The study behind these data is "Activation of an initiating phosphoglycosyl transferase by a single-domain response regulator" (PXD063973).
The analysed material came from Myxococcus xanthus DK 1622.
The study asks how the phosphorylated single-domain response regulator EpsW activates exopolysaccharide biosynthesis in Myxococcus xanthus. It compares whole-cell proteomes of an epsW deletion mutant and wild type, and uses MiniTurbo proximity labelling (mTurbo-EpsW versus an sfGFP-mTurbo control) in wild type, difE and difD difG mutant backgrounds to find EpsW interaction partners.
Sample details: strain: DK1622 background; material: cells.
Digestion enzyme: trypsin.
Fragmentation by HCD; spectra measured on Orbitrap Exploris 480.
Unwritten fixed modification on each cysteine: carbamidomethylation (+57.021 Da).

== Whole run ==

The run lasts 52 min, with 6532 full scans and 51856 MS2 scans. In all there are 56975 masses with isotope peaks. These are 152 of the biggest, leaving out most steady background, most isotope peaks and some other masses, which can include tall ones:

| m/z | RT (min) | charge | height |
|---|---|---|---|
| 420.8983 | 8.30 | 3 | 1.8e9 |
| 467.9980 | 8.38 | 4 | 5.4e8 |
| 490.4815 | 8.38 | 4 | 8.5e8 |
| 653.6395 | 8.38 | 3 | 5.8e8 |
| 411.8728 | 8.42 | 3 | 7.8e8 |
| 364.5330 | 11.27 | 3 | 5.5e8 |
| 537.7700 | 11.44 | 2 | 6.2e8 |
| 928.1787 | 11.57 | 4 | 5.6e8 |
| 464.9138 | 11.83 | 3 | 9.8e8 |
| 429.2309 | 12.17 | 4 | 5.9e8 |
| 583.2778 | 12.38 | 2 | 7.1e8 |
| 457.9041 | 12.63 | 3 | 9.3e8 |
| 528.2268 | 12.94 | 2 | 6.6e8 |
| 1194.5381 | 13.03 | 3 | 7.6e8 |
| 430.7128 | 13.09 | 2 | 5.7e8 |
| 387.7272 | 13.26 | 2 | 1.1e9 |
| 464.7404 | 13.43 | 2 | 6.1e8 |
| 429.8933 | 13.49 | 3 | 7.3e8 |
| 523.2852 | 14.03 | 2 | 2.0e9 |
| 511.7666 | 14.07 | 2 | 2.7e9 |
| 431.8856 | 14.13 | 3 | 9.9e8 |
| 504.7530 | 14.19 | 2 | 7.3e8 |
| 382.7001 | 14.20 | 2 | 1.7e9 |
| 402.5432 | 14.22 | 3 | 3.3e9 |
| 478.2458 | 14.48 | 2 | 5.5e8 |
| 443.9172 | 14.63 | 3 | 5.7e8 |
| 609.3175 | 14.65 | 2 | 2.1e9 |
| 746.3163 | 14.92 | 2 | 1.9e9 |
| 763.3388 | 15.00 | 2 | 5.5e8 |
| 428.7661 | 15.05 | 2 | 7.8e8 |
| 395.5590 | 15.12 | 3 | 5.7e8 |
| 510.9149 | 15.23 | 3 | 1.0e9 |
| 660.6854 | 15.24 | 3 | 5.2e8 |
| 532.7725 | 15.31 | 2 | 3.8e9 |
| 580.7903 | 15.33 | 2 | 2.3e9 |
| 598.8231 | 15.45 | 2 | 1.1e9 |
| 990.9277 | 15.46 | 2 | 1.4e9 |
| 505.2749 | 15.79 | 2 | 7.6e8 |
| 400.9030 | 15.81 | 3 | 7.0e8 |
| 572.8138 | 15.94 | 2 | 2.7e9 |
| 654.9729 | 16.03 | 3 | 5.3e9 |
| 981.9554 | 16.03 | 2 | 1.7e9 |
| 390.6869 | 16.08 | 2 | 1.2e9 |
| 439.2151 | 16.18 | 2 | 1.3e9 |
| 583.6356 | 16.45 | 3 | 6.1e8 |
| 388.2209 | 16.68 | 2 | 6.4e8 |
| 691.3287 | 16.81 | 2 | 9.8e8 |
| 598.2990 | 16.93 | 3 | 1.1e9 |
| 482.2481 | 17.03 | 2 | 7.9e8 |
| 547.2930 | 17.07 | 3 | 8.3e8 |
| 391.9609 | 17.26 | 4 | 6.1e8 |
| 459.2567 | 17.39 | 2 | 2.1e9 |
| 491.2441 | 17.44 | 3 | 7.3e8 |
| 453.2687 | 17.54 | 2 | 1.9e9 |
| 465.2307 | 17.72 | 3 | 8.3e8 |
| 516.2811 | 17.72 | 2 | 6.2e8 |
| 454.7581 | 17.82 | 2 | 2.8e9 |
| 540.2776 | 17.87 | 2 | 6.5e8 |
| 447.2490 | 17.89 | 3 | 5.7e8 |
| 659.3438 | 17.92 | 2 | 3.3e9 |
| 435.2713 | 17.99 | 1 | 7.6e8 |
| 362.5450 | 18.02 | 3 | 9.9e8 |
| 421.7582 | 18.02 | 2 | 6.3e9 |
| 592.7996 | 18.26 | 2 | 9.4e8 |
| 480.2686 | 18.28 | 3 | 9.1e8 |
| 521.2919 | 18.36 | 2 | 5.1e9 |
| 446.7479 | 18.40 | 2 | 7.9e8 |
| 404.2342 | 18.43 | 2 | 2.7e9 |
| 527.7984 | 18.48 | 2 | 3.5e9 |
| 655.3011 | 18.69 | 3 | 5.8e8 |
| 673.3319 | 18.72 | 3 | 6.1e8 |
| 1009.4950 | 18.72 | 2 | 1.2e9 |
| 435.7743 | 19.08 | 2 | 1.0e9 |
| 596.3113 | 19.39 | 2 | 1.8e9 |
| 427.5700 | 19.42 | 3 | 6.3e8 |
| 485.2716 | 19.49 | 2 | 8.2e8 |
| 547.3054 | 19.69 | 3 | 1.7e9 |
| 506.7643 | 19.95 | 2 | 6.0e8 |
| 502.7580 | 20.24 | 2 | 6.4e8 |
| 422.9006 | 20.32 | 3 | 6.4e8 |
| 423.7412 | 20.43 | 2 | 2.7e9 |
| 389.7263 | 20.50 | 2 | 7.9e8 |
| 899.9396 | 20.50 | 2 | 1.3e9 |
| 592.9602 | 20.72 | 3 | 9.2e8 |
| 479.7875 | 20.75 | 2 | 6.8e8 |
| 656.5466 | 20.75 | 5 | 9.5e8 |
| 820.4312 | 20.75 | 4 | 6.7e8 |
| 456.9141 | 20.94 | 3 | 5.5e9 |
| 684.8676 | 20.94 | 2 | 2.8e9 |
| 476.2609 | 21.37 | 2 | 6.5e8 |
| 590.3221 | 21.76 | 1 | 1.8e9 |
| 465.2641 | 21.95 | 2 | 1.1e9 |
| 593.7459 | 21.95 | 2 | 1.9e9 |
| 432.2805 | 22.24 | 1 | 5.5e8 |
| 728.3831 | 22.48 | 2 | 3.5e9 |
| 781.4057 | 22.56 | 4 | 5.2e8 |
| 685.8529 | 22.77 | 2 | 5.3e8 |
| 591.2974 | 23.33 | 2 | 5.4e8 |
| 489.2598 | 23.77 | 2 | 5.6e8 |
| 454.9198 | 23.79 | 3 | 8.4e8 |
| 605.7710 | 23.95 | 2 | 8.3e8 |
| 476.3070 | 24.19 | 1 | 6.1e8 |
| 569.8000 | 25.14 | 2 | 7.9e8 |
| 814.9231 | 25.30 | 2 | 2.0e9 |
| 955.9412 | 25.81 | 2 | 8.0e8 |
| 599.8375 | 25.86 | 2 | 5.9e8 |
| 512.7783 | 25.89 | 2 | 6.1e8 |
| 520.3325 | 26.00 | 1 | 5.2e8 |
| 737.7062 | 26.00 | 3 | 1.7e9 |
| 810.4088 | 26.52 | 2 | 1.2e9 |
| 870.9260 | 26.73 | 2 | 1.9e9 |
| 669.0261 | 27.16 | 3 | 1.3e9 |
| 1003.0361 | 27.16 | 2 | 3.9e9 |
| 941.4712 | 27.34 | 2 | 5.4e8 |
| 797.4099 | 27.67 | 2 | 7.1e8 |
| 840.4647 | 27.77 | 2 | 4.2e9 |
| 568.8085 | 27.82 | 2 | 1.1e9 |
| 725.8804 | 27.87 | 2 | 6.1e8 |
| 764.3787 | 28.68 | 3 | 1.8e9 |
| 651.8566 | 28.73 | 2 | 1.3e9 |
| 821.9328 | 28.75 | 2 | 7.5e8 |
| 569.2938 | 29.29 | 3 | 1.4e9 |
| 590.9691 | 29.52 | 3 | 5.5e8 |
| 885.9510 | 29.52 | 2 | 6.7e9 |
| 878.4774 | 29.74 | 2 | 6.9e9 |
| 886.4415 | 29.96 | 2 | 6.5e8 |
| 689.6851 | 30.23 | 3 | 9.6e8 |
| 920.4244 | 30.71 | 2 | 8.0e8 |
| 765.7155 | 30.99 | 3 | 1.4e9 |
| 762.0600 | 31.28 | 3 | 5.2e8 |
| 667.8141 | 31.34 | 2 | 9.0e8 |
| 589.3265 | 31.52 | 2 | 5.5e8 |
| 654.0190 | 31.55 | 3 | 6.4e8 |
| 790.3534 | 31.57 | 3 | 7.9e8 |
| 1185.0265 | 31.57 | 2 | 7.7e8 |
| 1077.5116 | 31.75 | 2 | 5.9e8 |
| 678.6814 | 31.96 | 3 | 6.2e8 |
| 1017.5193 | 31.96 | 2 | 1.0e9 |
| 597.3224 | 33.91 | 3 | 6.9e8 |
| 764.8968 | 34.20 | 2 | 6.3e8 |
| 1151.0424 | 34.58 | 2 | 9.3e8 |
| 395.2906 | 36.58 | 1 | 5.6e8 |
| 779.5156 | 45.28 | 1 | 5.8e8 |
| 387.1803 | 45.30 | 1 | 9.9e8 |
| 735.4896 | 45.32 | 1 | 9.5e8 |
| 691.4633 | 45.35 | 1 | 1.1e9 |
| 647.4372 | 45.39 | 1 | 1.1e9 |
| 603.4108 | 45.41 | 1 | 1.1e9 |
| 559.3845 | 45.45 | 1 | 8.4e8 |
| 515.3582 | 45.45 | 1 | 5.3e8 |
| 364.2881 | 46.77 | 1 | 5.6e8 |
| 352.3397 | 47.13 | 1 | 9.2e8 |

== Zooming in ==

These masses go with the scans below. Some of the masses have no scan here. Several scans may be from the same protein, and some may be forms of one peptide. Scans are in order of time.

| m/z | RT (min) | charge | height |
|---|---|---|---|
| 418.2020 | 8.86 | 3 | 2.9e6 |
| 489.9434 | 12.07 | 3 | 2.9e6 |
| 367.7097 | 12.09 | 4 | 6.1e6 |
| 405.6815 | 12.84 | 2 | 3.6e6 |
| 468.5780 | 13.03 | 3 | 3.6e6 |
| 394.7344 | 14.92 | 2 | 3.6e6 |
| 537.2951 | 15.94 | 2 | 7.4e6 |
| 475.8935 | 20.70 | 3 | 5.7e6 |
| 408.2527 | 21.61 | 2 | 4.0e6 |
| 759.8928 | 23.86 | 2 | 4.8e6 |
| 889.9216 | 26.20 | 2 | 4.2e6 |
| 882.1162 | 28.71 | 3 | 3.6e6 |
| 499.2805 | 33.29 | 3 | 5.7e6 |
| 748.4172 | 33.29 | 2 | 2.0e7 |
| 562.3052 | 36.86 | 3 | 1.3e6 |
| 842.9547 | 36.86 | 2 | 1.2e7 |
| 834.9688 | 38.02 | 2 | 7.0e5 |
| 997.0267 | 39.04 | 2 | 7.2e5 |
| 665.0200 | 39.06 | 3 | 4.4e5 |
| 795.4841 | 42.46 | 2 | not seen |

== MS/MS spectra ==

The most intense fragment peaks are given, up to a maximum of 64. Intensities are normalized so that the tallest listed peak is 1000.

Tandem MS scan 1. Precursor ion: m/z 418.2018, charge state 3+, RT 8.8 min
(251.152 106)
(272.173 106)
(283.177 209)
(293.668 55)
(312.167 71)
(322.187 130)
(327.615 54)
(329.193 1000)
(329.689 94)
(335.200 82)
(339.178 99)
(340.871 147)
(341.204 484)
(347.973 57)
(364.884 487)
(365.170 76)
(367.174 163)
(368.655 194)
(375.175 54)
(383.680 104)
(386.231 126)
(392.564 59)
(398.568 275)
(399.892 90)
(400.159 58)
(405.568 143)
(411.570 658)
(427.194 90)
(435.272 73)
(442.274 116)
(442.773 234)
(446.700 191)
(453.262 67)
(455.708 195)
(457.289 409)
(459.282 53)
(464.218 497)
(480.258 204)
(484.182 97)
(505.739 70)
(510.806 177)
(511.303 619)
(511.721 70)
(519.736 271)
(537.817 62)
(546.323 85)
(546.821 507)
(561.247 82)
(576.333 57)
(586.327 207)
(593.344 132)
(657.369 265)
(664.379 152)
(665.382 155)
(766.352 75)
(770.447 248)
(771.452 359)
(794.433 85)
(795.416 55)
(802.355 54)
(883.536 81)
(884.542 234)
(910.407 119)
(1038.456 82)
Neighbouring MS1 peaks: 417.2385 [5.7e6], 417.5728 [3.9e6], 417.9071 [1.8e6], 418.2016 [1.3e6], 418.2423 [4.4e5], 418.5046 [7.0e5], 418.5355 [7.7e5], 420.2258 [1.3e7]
Best match: not identified
Part of the spectrum fits: GTAHILAEKGPR [z=3] - y2+ 272.173; y3+ 329.193; b4+ 367.174; y4+ 457.289; b5+ 480.258; y5+ 586.327; b6+ 593.344; y6+ 657.369; b7+ 664.379; y7+ 770.447; y8+ 883.536

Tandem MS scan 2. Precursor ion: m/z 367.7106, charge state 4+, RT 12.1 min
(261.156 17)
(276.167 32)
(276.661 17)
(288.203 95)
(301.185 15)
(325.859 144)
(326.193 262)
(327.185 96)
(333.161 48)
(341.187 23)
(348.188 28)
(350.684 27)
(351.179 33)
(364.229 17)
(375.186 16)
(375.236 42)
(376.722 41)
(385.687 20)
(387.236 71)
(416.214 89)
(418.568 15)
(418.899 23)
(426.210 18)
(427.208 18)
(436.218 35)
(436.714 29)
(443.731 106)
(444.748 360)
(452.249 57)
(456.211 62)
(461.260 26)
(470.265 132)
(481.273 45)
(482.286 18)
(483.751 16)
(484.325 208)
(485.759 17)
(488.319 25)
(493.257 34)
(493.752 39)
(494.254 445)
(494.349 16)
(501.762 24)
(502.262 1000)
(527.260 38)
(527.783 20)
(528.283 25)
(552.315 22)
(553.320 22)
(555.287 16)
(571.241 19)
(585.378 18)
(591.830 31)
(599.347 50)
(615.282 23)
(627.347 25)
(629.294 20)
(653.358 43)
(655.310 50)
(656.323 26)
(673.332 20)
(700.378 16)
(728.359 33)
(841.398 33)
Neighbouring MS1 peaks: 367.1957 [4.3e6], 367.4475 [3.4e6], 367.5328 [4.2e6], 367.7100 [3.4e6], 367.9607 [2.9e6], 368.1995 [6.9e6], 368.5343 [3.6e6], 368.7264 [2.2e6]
Best match: ITAKDPDKDPVLR
Estimated probability: 99%
Ion assignments: y4+ 484.325; y8++ 470.265; y2+ 288.203; y12+++ 452.249; y5+ 599.347; y10++ 591.830; y8-H2O++ 461.260; y11++ 627.347; y9++ M+1 528.283; y11+++ M+1 418.899; y9++ 527.783; y6++ 364.229; b9-H2O++ 483.751; y11+++ 418.568

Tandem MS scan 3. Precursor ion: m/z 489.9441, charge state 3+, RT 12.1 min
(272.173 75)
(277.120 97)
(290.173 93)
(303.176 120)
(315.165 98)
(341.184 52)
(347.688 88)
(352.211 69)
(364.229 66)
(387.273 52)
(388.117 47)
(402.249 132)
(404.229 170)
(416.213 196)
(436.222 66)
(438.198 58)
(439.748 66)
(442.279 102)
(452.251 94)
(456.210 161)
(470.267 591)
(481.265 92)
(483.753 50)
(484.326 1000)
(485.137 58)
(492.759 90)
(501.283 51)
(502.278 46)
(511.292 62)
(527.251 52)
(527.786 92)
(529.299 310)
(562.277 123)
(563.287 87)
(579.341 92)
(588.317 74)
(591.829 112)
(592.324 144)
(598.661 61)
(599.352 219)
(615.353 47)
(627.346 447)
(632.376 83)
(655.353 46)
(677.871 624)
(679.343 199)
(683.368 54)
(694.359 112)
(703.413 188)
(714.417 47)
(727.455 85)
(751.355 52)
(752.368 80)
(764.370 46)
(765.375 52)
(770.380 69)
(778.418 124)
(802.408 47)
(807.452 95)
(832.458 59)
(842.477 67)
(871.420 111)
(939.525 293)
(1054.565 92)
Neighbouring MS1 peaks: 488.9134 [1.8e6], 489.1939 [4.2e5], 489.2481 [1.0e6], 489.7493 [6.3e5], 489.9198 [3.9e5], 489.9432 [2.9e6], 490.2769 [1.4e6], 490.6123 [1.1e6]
Same neutral mass as scan 2, in a different charge state and at about the same time. Recurring here: scan 2's y4+, y5+, y6++, y8++, y9++, y10++, y11++ and y12+++.
Best match: ITAKDPDKDPVLR
Estimated probability: 99%
Ion assignments: y4+ 484.326; y12++ 677.871; y8++ 470.267; y11++ 627.346; b5+ 529.299; y8+ 939.525; y5+ 599.352; internal-TAKD 416.213; internal-KDPD 456.210; y10++ 591.829; internal-AKD 315.165; y12+++ 452.251; y9+ 1054.565; y9++ 527.786; b9++ 492.759; y6+ 727.455; y7+ 842.477; y6++ 364.229; b5-H2O+ 511.292; y3+ 387.273; internal-KDP 341.184; b9-H2O++ 483.753

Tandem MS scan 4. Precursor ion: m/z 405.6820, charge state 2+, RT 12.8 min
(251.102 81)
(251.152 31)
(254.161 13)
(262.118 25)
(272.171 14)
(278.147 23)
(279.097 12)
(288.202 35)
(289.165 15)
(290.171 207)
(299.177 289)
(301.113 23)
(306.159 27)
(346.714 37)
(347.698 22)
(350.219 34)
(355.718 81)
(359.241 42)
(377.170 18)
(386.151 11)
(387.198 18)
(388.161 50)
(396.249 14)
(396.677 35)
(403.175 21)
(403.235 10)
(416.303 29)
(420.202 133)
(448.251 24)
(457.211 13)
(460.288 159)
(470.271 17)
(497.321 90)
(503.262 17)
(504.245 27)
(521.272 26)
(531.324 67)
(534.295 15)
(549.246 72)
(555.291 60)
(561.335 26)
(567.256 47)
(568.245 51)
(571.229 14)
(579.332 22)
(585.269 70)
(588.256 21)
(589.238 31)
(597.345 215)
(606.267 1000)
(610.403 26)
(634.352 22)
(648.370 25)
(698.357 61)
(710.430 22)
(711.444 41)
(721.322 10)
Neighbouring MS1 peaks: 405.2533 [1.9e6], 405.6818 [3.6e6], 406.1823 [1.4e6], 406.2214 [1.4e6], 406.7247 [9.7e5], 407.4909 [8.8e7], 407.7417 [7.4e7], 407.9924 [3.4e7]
Best match: GFGENMR
Estimated probability: 99%
Ion assignments: y5+ 606.267; y3+ 420.202; y4+ 549.246; p-H2O++ 396.677; y5-NH3+ 589.238; y2+ 306.159; b3+ 262.118; internal-GEN 301.113; y3-NH3+ 403.175; y5-H2O+ 588.256; y6++ 377.170

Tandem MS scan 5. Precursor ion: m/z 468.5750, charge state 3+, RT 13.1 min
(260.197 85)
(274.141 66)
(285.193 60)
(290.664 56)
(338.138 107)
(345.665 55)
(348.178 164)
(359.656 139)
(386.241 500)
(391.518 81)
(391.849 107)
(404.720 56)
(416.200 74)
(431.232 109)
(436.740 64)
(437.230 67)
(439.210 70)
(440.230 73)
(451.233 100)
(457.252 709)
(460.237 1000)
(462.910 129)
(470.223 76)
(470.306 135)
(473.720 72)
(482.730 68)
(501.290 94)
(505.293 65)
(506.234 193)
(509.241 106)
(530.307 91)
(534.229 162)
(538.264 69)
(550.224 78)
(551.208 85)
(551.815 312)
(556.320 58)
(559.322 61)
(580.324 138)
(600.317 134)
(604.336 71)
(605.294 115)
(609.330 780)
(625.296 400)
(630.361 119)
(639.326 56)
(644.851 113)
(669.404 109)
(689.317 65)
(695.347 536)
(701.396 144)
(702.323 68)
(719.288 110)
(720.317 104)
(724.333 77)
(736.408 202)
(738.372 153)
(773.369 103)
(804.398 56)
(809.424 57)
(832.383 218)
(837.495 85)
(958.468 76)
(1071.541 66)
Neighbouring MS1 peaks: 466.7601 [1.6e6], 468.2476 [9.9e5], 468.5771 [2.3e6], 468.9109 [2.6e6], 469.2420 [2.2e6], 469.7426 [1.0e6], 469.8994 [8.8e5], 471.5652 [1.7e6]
Best match: DADTLRGENATLK
Estimated probability: 90%
Ion assignments: y11++ 609.330; y10++ 551.815; y11-H2O++ 600.317; y12++ 644.851; y9++ 501.290; y2+ 260.197
Likely interfering peptide: QAACHPALVPGQR [z=3] - y4+ 457.252; y5+ 556.320; y6+ 669.404; y8+ 837.495

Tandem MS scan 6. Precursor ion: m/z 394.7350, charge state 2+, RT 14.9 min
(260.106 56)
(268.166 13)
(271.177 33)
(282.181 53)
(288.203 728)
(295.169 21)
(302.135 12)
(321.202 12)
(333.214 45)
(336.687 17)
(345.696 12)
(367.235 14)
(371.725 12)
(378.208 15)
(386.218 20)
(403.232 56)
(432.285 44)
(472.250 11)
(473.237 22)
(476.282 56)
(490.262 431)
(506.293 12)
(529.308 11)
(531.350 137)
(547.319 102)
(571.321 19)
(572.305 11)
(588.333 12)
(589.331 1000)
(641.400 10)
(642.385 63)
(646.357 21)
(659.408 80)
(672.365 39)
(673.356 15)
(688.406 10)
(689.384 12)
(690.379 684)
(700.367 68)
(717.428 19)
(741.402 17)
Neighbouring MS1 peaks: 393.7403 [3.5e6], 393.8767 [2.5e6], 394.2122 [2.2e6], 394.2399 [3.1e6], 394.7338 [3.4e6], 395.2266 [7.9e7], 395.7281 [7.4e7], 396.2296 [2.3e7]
Best match: AGLATSIR
Estimated probability: 70%
Ion assignments: y2+ 288.203; y5+ 547.319; y6-H2O+ 642.385; y4+ 476.282; y2-NH3+ 271.177; p-NH3++ 386.218; y7+ 717.428; y5-H2O+ 529.308

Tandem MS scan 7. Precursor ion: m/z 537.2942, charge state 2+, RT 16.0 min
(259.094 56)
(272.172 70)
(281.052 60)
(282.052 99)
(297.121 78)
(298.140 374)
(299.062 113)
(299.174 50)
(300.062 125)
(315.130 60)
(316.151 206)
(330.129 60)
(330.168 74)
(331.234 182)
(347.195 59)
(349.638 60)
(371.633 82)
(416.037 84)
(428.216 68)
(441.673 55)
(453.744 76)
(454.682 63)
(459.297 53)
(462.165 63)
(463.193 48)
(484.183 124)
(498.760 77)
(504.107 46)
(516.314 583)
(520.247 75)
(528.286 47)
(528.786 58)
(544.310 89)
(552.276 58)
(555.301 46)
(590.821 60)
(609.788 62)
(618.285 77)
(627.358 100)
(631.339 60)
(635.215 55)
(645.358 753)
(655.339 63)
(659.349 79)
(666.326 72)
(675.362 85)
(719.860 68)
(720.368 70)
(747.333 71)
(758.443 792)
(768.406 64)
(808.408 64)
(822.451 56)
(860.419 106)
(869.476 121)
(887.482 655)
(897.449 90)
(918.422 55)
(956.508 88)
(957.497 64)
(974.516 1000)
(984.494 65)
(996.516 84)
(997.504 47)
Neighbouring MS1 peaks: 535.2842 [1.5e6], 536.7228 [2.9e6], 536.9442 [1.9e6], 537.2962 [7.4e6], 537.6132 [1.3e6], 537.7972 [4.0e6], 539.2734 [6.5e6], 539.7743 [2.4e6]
Best match: VSELEGQLAK
Estimated probability: 99%
Ion assignments: y9+ 974.516; y7+ 758.443; y6+ 645.358; y8+ 887.482; y5+ 516.314; b3-H2O+ 298.140; b3+ 316.151; y3+ 331.234; y8-H2O+ 869.476; y9-H2O+ 956.508; internal-EGQ-H2O 297.121; internal-SEL 330.168; internal-LEGQ 428.216; y9-NH3+ 957.497; internal-EGQ 315.130; p-NH3++ 528.786; y4+ 459.297; internal-GQL 299.174; p-H2O++ 528.286

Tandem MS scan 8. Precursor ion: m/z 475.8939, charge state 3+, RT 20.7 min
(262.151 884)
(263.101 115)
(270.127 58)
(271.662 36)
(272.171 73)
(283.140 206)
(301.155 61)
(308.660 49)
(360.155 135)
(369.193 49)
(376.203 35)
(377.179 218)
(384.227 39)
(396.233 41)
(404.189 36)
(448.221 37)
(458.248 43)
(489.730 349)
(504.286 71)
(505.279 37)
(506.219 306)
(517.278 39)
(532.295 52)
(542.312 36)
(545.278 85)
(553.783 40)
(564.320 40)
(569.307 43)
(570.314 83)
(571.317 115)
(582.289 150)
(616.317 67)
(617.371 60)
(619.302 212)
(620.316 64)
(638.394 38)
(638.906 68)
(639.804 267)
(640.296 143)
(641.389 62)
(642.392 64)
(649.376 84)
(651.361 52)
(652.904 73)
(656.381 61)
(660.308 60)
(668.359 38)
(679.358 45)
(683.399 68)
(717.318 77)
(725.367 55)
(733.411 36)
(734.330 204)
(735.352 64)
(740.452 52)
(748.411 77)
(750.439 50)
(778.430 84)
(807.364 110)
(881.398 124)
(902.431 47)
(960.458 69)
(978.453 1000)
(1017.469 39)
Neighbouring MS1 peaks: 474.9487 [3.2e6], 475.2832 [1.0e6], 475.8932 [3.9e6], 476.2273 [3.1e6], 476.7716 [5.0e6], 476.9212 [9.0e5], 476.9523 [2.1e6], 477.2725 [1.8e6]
Best match: FDGKPFDLEDSR
Estimated probability: 99%
Ion assignments: y8+ 978.453; y2+ 262.151; y8++ 489.730; y4+ 506.219; y11++ 639.804; y3+ 377.179; y5+ 619.302; y6+ 734.330; y10++ 582.289; y3-NH3+ 360.155; y7+ 881.398; b2+ 263.101; b7+ 807.364; b5+ 545.278; y6-NH3+ 717.318; y8-H2O+ 960.458; y5-H2O++ 301.155; b8-H2O+ 902.431; y9++ 553.783; a5+ 517.278; b4+ 448.221; b7++ 404.189

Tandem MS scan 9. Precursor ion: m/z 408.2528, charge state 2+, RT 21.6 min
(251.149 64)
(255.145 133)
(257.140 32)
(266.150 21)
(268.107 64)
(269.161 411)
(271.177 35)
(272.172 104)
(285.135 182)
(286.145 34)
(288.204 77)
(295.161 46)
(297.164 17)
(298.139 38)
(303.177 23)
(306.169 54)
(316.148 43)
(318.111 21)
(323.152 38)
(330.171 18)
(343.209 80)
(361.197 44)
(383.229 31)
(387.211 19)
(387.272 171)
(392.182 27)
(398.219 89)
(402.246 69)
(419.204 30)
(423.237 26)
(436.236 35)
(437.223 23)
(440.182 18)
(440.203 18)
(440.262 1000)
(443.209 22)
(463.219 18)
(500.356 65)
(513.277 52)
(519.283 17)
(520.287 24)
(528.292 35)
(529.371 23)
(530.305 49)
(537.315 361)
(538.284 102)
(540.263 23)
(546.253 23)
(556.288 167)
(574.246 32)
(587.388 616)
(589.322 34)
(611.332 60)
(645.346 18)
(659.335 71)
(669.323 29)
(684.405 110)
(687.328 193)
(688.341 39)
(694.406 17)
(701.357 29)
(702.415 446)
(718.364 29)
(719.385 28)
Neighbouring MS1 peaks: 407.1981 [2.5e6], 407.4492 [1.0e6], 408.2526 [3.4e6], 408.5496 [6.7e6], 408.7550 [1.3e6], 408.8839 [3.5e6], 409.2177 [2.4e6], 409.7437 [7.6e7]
Best match: LDSLVLR
Estimated probability: 99%
Ion assignments: y5+ 587.388; y6+ 702.415; y3+ 387.272; y6-H2O+ 684.405; y2+ 288.204; y4+ 500.356; b3+ 316.148; b3-H2O+ 298.139; y2-NH3+ 271.177
Likely interfering peptide: FHLTGMPPAPR [z=3] - y2+ 272.172; b2+ 285.135; y3+ 343.209; b3+ 398.219; y4+ 440.262; y5+ 537.315; b5+ 556.288; b6+ 687.328

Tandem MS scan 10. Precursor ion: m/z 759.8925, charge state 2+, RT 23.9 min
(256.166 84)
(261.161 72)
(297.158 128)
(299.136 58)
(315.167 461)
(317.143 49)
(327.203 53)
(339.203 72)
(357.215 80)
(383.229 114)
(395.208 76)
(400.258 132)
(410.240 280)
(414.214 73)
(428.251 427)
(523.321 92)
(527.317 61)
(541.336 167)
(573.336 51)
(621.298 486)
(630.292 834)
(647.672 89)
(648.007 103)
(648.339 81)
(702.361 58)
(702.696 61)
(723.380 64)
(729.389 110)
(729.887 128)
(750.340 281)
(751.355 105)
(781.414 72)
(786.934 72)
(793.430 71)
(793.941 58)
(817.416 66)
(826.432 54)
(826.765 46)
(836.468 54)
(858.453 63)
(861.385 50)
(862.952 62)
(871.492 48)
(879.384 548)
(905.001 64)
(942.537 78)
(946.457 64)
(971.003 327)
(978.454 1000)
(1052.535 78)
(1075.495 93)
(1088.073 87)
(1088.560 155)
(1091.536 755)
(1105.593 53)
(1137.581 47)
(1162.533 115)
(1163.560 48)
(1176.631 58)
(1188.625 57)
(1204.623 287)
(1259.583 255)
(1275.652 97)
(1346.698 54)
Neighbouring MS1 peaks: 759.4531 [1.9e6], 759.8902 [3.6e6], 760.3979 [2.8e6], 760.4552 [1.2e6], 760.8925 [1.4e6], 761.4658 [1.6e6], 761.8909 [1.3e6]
Best match: EAAAAYALSLQADPK
Estimated probability: 90%
Ion assignments: b7-H2O+ 630.292; y10-NH3+ 1088.560; y9+ 942.537; y11+ 1176.631; y10+ 1105.593; y8+ 871.492

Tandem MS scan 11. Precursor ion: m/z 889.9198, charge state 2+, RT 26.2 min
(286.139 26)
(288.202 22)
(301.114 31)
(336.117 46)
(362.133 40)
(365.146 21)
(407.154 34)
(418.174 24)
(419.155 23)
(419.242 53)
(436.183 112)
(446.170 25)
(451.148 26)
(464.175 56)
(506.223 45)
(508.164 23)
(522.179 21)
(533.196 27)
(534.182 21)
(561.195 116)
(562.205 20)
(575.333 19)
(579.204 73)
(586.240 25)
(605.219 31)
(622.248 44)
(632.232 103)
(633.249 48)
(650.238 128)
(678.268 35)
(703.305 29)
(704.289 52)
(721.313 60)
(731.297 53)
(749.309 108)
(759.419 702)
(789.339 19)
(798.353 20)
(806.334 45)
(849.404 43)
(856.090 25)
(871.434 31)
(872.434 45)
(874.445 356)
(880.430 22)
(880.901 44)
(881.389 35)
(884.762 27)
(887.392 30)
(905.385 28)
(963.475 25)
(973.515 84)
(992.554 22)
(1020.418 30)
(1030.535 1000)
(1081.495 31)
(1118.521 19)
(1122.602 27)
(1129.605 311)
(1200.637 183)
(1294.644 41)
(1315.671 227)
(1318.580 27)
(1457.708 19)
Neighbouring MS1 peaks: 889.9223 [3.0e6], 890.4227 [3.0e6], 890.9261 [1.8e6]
Best match: AGDGYDAVGVDPSGVMIR
Estimated probability: 99%
Ion assignments: y10+ 1030.535; y7+ 759.419; y8+ 874.445; y11+ 1129.605; y13+ 1315.671; y12+ 1200.637; b7+ 650.238; b6-H2O+ 561.195; a5+ 436.183; b8+ 749.309; b7-H2O+ 632.232; y9+ 973.515; b6+ 579.204; a8+ 721.313; b5+ 464.175; b8-H2O+ 731.297; y3+ 419.242; internal-DGY 336.117; b9+ 806.334; a7+ 622.248; internal-GYDA 407.154; b4+ 301.114; b10-H2O+ 887.392; b11+ 1020.418; internal-DGYD 451.148; internal-DAV 286.139; b5-H2O+ 446.170; y2+ 288.202; y5+ 575.333

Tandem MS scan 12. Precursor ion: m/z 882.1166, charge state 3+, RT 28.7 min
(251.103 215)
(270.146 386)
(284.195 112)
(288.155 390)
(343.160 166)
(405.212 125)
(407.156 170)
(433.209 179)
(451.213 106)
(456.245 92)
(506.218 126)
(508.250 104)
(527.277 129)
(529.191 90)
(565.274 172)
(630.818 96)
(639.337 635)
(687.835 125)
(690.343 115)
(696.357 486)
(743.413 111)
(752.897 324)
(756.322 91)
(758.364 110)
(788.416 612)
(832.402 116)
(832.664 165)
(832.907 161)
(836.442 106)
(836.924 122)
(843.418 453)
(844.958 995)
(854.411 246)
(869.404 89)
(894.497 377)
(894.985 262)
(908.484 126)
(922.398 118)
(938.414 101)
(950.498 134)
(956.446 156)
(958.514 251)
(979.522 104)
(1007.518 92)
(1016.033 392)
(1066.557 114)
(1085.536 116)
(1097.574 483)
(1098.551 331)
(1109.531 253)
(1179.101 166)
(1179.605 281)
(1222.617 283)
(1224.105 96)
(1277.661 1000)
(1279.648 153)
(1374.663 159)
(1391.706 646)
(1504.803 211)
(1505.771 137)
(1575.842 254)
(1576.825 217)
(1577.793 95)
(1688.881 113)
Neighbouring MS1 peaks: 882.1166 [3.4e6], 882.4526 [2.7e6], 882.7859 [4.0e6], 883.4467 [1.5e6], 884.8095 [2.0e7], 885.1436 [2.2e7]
Best match: SLSYYDQVIAINPNSANTYLNKR
Estimated probability: 99%
Ion assignments: y11+ 1277.661; y15++ 844.958; y12+ 1391.706; y11++ 639.337; y14++ 788.416; y12++ 696.357; y19++ 1097.574; y18++ 1016.033; b3+ 288.155; b3-H2O+ 270.146; y16++ 894.497; y13++ 752.897; y21++ 1222.617; y20++ M+1 1179.605; y14+ 1575.842; y17++ 958.514; internal-SY 251.103; y13+ 1504.803; b4-H2O+ 433.209; internal-YDQ 407.156; internal-DQV 343.160; y20++ 1179.101; y12-NH3+ 1374.663; b8+ 956.446; y7+ 908.484; y12-NH3++ 687.835; y9+ 1066.557; y15+ 1688.881; internal-VIA 284.195; b4+ 451.213; y15-NH3++ 836.442; y8+ 979.522; b8-H2O+ 938.414; y11-NH3++ 630.818; y18-NH3++ 1007.518; internal-DQVI 456.245; internal-SYYD 529.191

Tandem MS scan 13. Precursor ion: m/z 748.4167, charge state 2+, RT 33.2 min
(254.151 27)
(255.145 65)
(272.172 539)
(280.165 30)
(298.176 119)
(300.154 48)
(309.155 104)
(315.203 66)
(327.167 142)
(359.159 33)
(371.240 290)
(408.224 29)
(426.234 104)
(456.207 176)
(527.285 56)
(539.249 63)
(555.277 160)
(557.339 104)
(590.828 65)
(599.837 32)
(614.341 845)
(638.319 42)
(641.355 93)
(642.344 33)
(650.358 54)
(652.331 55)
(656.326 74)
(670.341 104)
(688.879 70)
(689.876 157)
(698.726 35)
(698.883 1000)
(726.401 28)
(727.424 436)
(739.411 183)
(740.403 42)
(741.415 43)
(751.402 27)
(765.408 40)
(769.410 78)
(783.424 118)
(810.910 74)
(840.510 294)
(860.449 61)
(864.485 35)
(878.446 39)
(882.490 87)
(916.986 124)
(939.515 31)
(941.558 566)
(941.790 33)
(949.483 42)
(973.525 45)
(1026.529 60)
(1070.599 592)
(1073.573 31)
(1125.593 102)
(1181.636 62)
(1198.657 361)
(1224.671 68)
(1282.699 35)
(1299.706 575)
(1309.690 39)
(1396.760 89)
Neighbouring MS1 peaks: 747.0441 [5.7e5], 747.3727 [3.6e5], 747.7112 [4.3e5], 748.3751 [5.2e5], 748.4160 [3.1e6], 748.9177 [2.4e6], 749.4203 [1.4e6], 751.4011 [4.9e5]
Best match: VPTQETLLGWVPR
Estimated probability: 99%
Ion assignments: y12++ 698.883; y5+ 614.341; y9+ 1070.599; y11+ 1299.706; y8+ 941.558; y2+ 272.172; y6+ 727.424; y10+ 1198.657; y7+ 840.510; y3+ 371.240; p-H2O++ 739.411; internal-PTQE 456.207; b5+ 555.277; y12-H2O++ 689.876; internal-PTQ 327.167; b3+ 298.176; internal-PTQ-H2O 309.155; internal-PTQETL 670.341; b4+ 426.234; b10+ 1125.593; y11-H2O++ 641.355; y12+ 1396.760; b8+ 882.490; b7+ 769.410; b6+ 656.326; b11+ 1224.671; y2-NH3+ 255.145; y10-H2O++ 590.828; y10-NH3+ 1181.636; y9-NH3++ 527.285; y11++ 650.358; a7+ 741.415; b6-H2O+ 638.319; b8-H2O+ 864.485; internal-TQE 359.159; y10++ 599.837; b9+ 939.515; b3-H2O+ 280.165; b4-H2O+ 408.224; b7-H2O+ 751.402

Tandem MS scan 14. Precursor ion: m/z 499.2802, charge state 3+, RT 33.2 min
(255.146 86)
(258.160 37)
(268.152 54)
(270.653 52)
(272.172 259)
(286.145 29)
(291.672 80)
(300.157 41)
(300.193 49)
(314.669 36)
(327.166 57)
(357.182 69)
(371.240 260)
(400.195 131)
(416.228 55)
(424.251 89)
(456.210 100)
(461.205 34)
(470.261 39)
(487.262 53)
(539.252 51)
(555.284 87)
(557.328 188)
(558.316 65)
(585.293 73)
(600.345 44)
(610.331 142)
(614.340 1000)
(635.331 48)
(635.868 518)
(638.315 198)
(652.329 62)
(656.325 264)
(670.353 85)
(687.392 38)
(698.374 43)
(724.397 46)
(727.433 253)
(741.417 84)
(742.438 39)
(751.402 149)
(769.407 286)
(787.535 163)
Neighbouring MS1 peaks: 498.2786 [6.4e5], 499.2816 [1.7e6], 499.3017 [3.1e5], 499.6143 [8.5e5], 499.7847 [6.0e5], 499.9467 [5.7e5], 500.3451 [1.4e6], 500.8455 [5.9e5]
Same neutral mass as scan 13, in a different charge state and at about the same time. Recurring here: scan 13's b5+, b6+, b7+, y2+, y3+, y5+ and y6+.
Best match: VPTQETLLGWVPR
Estimated probability: 99%
Ion assignments: y5+ 614.340; b7+ 769.407; b6+ 656.325; y3+ 371.240; y2+ 272.172; y6+ 727.433; b6-H2O+ 638.315; y4+ 557.328; b7-H2O+ 751.402; internal-PTQE 456.210; b5+ 555.284; y2-NH3+ 255.146; a7+ 741.417; internal-PTQ 327.166; y4-NH3++ 270.653

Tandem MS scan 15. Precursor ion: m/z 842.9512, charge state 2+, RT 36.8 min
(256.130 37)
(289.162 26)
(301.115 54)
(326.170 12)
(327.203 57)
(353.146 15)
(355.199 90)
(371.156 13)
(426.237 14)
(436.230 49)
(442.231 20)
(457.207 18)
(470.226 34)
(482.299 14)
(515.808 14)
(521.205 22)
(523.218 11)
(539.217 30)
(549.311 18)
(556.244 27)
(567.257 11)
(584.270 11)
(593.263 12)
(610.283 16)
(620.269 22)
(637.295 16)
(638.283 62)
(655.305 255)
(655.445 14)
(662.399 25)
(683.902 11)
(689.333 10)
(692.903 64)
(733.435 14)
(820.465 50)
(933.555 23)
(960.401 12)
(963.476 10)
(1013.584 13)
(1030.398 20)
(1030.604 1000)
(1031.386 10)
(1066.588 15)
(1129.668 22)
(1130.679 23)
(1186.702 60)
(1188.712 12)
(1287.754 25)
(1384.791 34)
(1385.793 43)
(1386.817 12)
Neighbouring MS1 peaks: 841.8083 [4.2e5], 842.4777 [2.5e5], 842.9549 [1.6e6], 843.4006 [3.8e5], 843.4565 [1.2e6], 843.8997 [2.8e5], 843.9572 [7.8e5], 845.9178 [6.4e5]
Best match: ANDPTGVPISALIFGGR
Estimated probability: 99%
Ion assignments: y10+ 1030.604; b7+ 655.305; internal-PTGV 355.199; y14++ 692.903; b7-NH3+ 638.283; y12+ 1186.702; b3+ 301.115; y8+ 820.465; y4+ 436.230; y14+ M+1 1385.793; internal-PTG 256.130; y14+ 1384.791; b6-NH3+ 539.217; b6+ 556.244; y3+ 289.162; y6+ 662.399; y13+ 1287.754; y9+ 933.555; y11+ M+1 1130.679; y11+ 1129.668; y5+ 549.311; b7-H2O+ 637.295; y10++ 515.808; y7+ 733.435; internal-PISAL 482.299; y10-NH3+ 1013.584; internal-DPTG 371.156; y14-H2O++ 683.902

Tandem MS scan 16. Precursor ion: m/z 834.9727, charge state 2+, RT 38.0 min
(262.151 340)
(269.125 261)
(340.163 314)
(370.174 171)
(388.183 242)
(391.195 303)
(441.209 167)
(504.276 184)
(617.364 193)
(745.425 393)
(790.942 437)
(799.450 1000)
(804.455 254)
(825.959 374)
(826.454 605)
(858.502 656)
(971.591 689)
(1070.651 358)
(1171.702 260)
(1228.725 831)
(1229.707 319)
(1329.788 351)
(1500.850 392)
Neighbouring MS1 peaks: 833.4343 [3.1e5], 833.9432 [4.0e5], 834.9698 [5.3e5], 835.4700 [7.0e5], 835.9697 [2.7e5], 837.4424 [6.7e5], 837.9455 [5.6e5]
Best match: APGNTGTVLLQLLESR
Estimated probability: 90%
Ion assignments: y15++ 799.450; y11+ 1228.725; y8+ 971.591; y7+ 858.502; p-NH3++ 826.454; y15-NH3++ 790.942; y6+ 745.425; y14+ 1500.850; p-H2O++ 825.959; y9+ 1070.651; y12+ 1329.788; y2+ 262.151; b4+ 340.163; y3+ 391.195; internal-PGN 269.125; y10+ 1171.702; y5+ 617.364; y4+ 504.276; internal-PGNT 370.174; b5+ 441.209

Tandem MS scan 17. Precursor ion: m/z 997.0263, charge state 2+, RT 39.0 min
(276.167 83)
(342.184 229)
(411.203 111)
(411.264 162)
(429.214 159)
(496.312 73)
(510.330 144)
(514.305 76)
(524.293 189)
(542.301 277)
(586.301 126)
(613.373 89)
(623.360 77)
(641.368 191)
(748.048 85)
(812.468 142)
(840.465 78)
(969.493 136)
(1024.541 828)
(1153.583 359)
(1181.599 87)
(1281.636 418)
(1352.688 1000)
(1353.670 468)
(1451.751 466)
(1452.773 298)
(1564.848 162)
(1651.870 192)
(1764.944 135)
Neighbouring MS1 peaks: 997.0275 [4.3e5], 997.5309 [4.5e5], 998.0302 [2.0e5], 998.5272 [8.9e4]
Best match: MPLSLVAQEPDLLFYTR
Estimated probability: 99%
Ion assignments: y11+ 1352.688; y8+ 1024.541; y12+ 1451.751; y10+ 1281.636; y9+ 1153.583; b5+ 542.301; b3+ 342.184; y14+ 1651.870; b6+ 641.368; b5-H2O+ 524.293; y13+ 1564.848; b4+ 429.214; internal-PLSLV 510.330; y6+ 812.468; b9+ 969.493; y15+ 1764.944; y4+ 586.301; b4-H2O+ 411.203; a6+ 613.373; b11+ 1181.599; y2+ 276.167; b8+ 840.465; b6-H2O+ 623.360; a5+ 514.305

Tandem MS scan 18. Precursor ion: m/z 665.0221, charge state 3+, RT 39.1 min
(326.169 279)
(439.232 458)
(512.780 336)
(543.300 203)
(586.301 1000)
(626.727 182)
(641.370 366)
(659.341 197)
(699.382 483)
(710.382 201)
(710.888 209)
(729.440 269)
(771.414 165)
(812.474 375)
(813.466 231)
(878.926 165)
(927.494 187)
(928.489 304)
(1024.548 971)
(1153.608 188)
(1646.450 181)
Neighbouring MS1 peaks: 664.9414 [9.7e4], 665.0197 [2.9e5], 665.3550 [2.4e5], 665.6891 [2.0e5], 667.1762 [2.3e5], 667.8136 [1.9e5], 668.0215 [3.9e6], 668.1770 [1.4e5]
The same neutral mass as scan 17, at another charge and at about the same time. Shared peaks include that scan's b6+, y4+, y6+, y8+ and y9+.
Best match: MPLSLVAQEPDLLFYTR
Estimated probability: 99%
Ion assignments: y4+ 586.301; y8+ 1024.548; y5+ 699.382; y3+ 439.232; y6+ 812.474; b6+ 641.370; y8++ 512.780; internal-PDL 326.169; p-NH3+++ 659.341; y9+ 1153.608; y7+ 927.494

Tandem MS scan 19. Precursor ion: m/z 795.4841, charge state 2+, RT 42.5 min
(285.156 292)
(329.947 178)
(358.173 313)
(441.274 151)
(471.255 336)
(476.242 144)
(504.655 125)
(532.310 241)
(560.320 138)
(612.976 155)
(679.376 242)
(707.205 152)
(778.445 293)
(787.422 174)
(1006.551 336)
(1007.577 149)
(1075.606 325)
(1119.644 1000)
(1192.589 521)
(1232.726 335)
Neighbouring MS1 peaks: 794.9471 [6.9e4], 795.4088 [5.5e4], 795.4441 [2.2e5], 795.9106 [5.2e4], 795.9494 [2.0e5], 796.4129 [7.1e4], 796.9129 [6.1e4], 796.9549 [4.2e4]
Best match: no peptide assigned
Part of the spectrum fits: SAAQILDIVFTNIGK [z=2] - b4+ 358.173; b5+ 471.255; y5+ 532.310; y6+ 679.376; y7+ 778.445; y9+ 1006.551; y10+ 1119.644; y11+ 1232.726

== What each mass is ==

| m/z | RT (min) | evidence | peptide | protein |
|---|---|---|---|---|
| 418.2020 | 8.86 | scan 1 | unlabelled | - |
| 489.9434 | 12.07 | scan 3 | ITAKDPDKDPVLR | rpsD2 |
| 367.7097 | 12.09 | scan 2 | ITAKDPDKDPVLR | rpsD2 |
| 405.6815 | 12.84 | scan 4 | GFGENMR | pckG |
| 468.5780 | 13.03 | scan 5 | DADTLRGENATLK | Uncharacterized protein (Q1CVK8) |
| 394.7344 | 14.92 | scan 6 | AGLATSIR (uncertain) | rpsD2, if the peptide is right |
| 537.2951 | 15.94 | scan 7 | VSELEGQLAK | Uncharacterized protein (Q1CVK8) |
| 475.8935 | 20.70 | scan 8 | FDGKPFDLEDSR | Methyltransferase domain-containing protein (Q1DCL8) |
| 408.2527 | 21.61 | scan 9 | LDSLVLR | rpsD2 |
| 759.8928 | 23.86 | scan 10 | EAAAAYALSLQADPK | Tetratricopeptide repeat protein (Q1D4P0) |
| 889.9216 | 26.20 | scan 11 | AGDGYDAVGVDPSGVMIR | Methyltransferase domain-containing protein (Q1DCL8) |
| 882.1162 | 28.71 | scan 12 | SLSYYDQVIAINPNSANTYLNKR | Tetratricopeptide repeat protein (Q1D4P0) |
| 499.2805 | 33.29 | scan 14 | VPTQETLLGWVPR | pckG |
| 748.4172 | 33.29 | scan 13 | VPTQETLLGWVPR | pckG |
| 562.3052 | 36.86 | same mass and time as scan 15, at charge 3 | ANDPTGVPISALIFGGR | pckG |
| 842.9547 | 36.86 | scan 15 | ANDPTGVPISALIFGGR | pckG |
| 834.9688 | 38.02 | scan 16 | APGNTGTVLLQLLESR | rpsD2 |
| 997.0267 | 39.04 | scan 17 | MPLSLVAQEPDLLFYTR | Methyltransferase domain-containing protein (Q1DCL8) |
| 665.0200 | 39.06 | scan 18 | MPLSLVAQEPDLLFYTR | Methyltransferase domain-containing protein (Q1DCL8) |
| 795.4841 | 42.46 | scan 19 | unlabelled | - |

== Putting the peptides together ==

- Scans 2, 3, 9 and 16: 3 peptides of Small ribosomal subunit protein uS4B (rpsD2, Q1CXF1). These scans cover residues 22-34 and 84-106 of its 210 residues. Scan 6 may belong here too.
- Scans 4, 13, 14 and 15: 3 peptides of Phosphoenolpyruvate carboxykinase [GTP] (pckG, Q1DCV2). These scans cover residues 395-411, 503-509 and 522-534 of its 597 residues.
- Scans 5 and 7: 2 peptides of Uncharacterized protein (MXAN_7460, Q1CVK8). These scans cover residues 48-60 and 63-72 of its 102 residues.
- Scans 8, 11, 17 and 18: 3 peptides of Methyltransferase domain-containing protein (MXAN_1348, Q1DCL8). These scans cover residues 44-60, 84-101 and 248-259 of its 266 residues.
- Scans 10 and 12: 2 peptides of Tetratricopeptide repeat protein (MXAN_4208, Q1D4P0). These scans cover residues 48-62 and 166-188 of its 261 residues.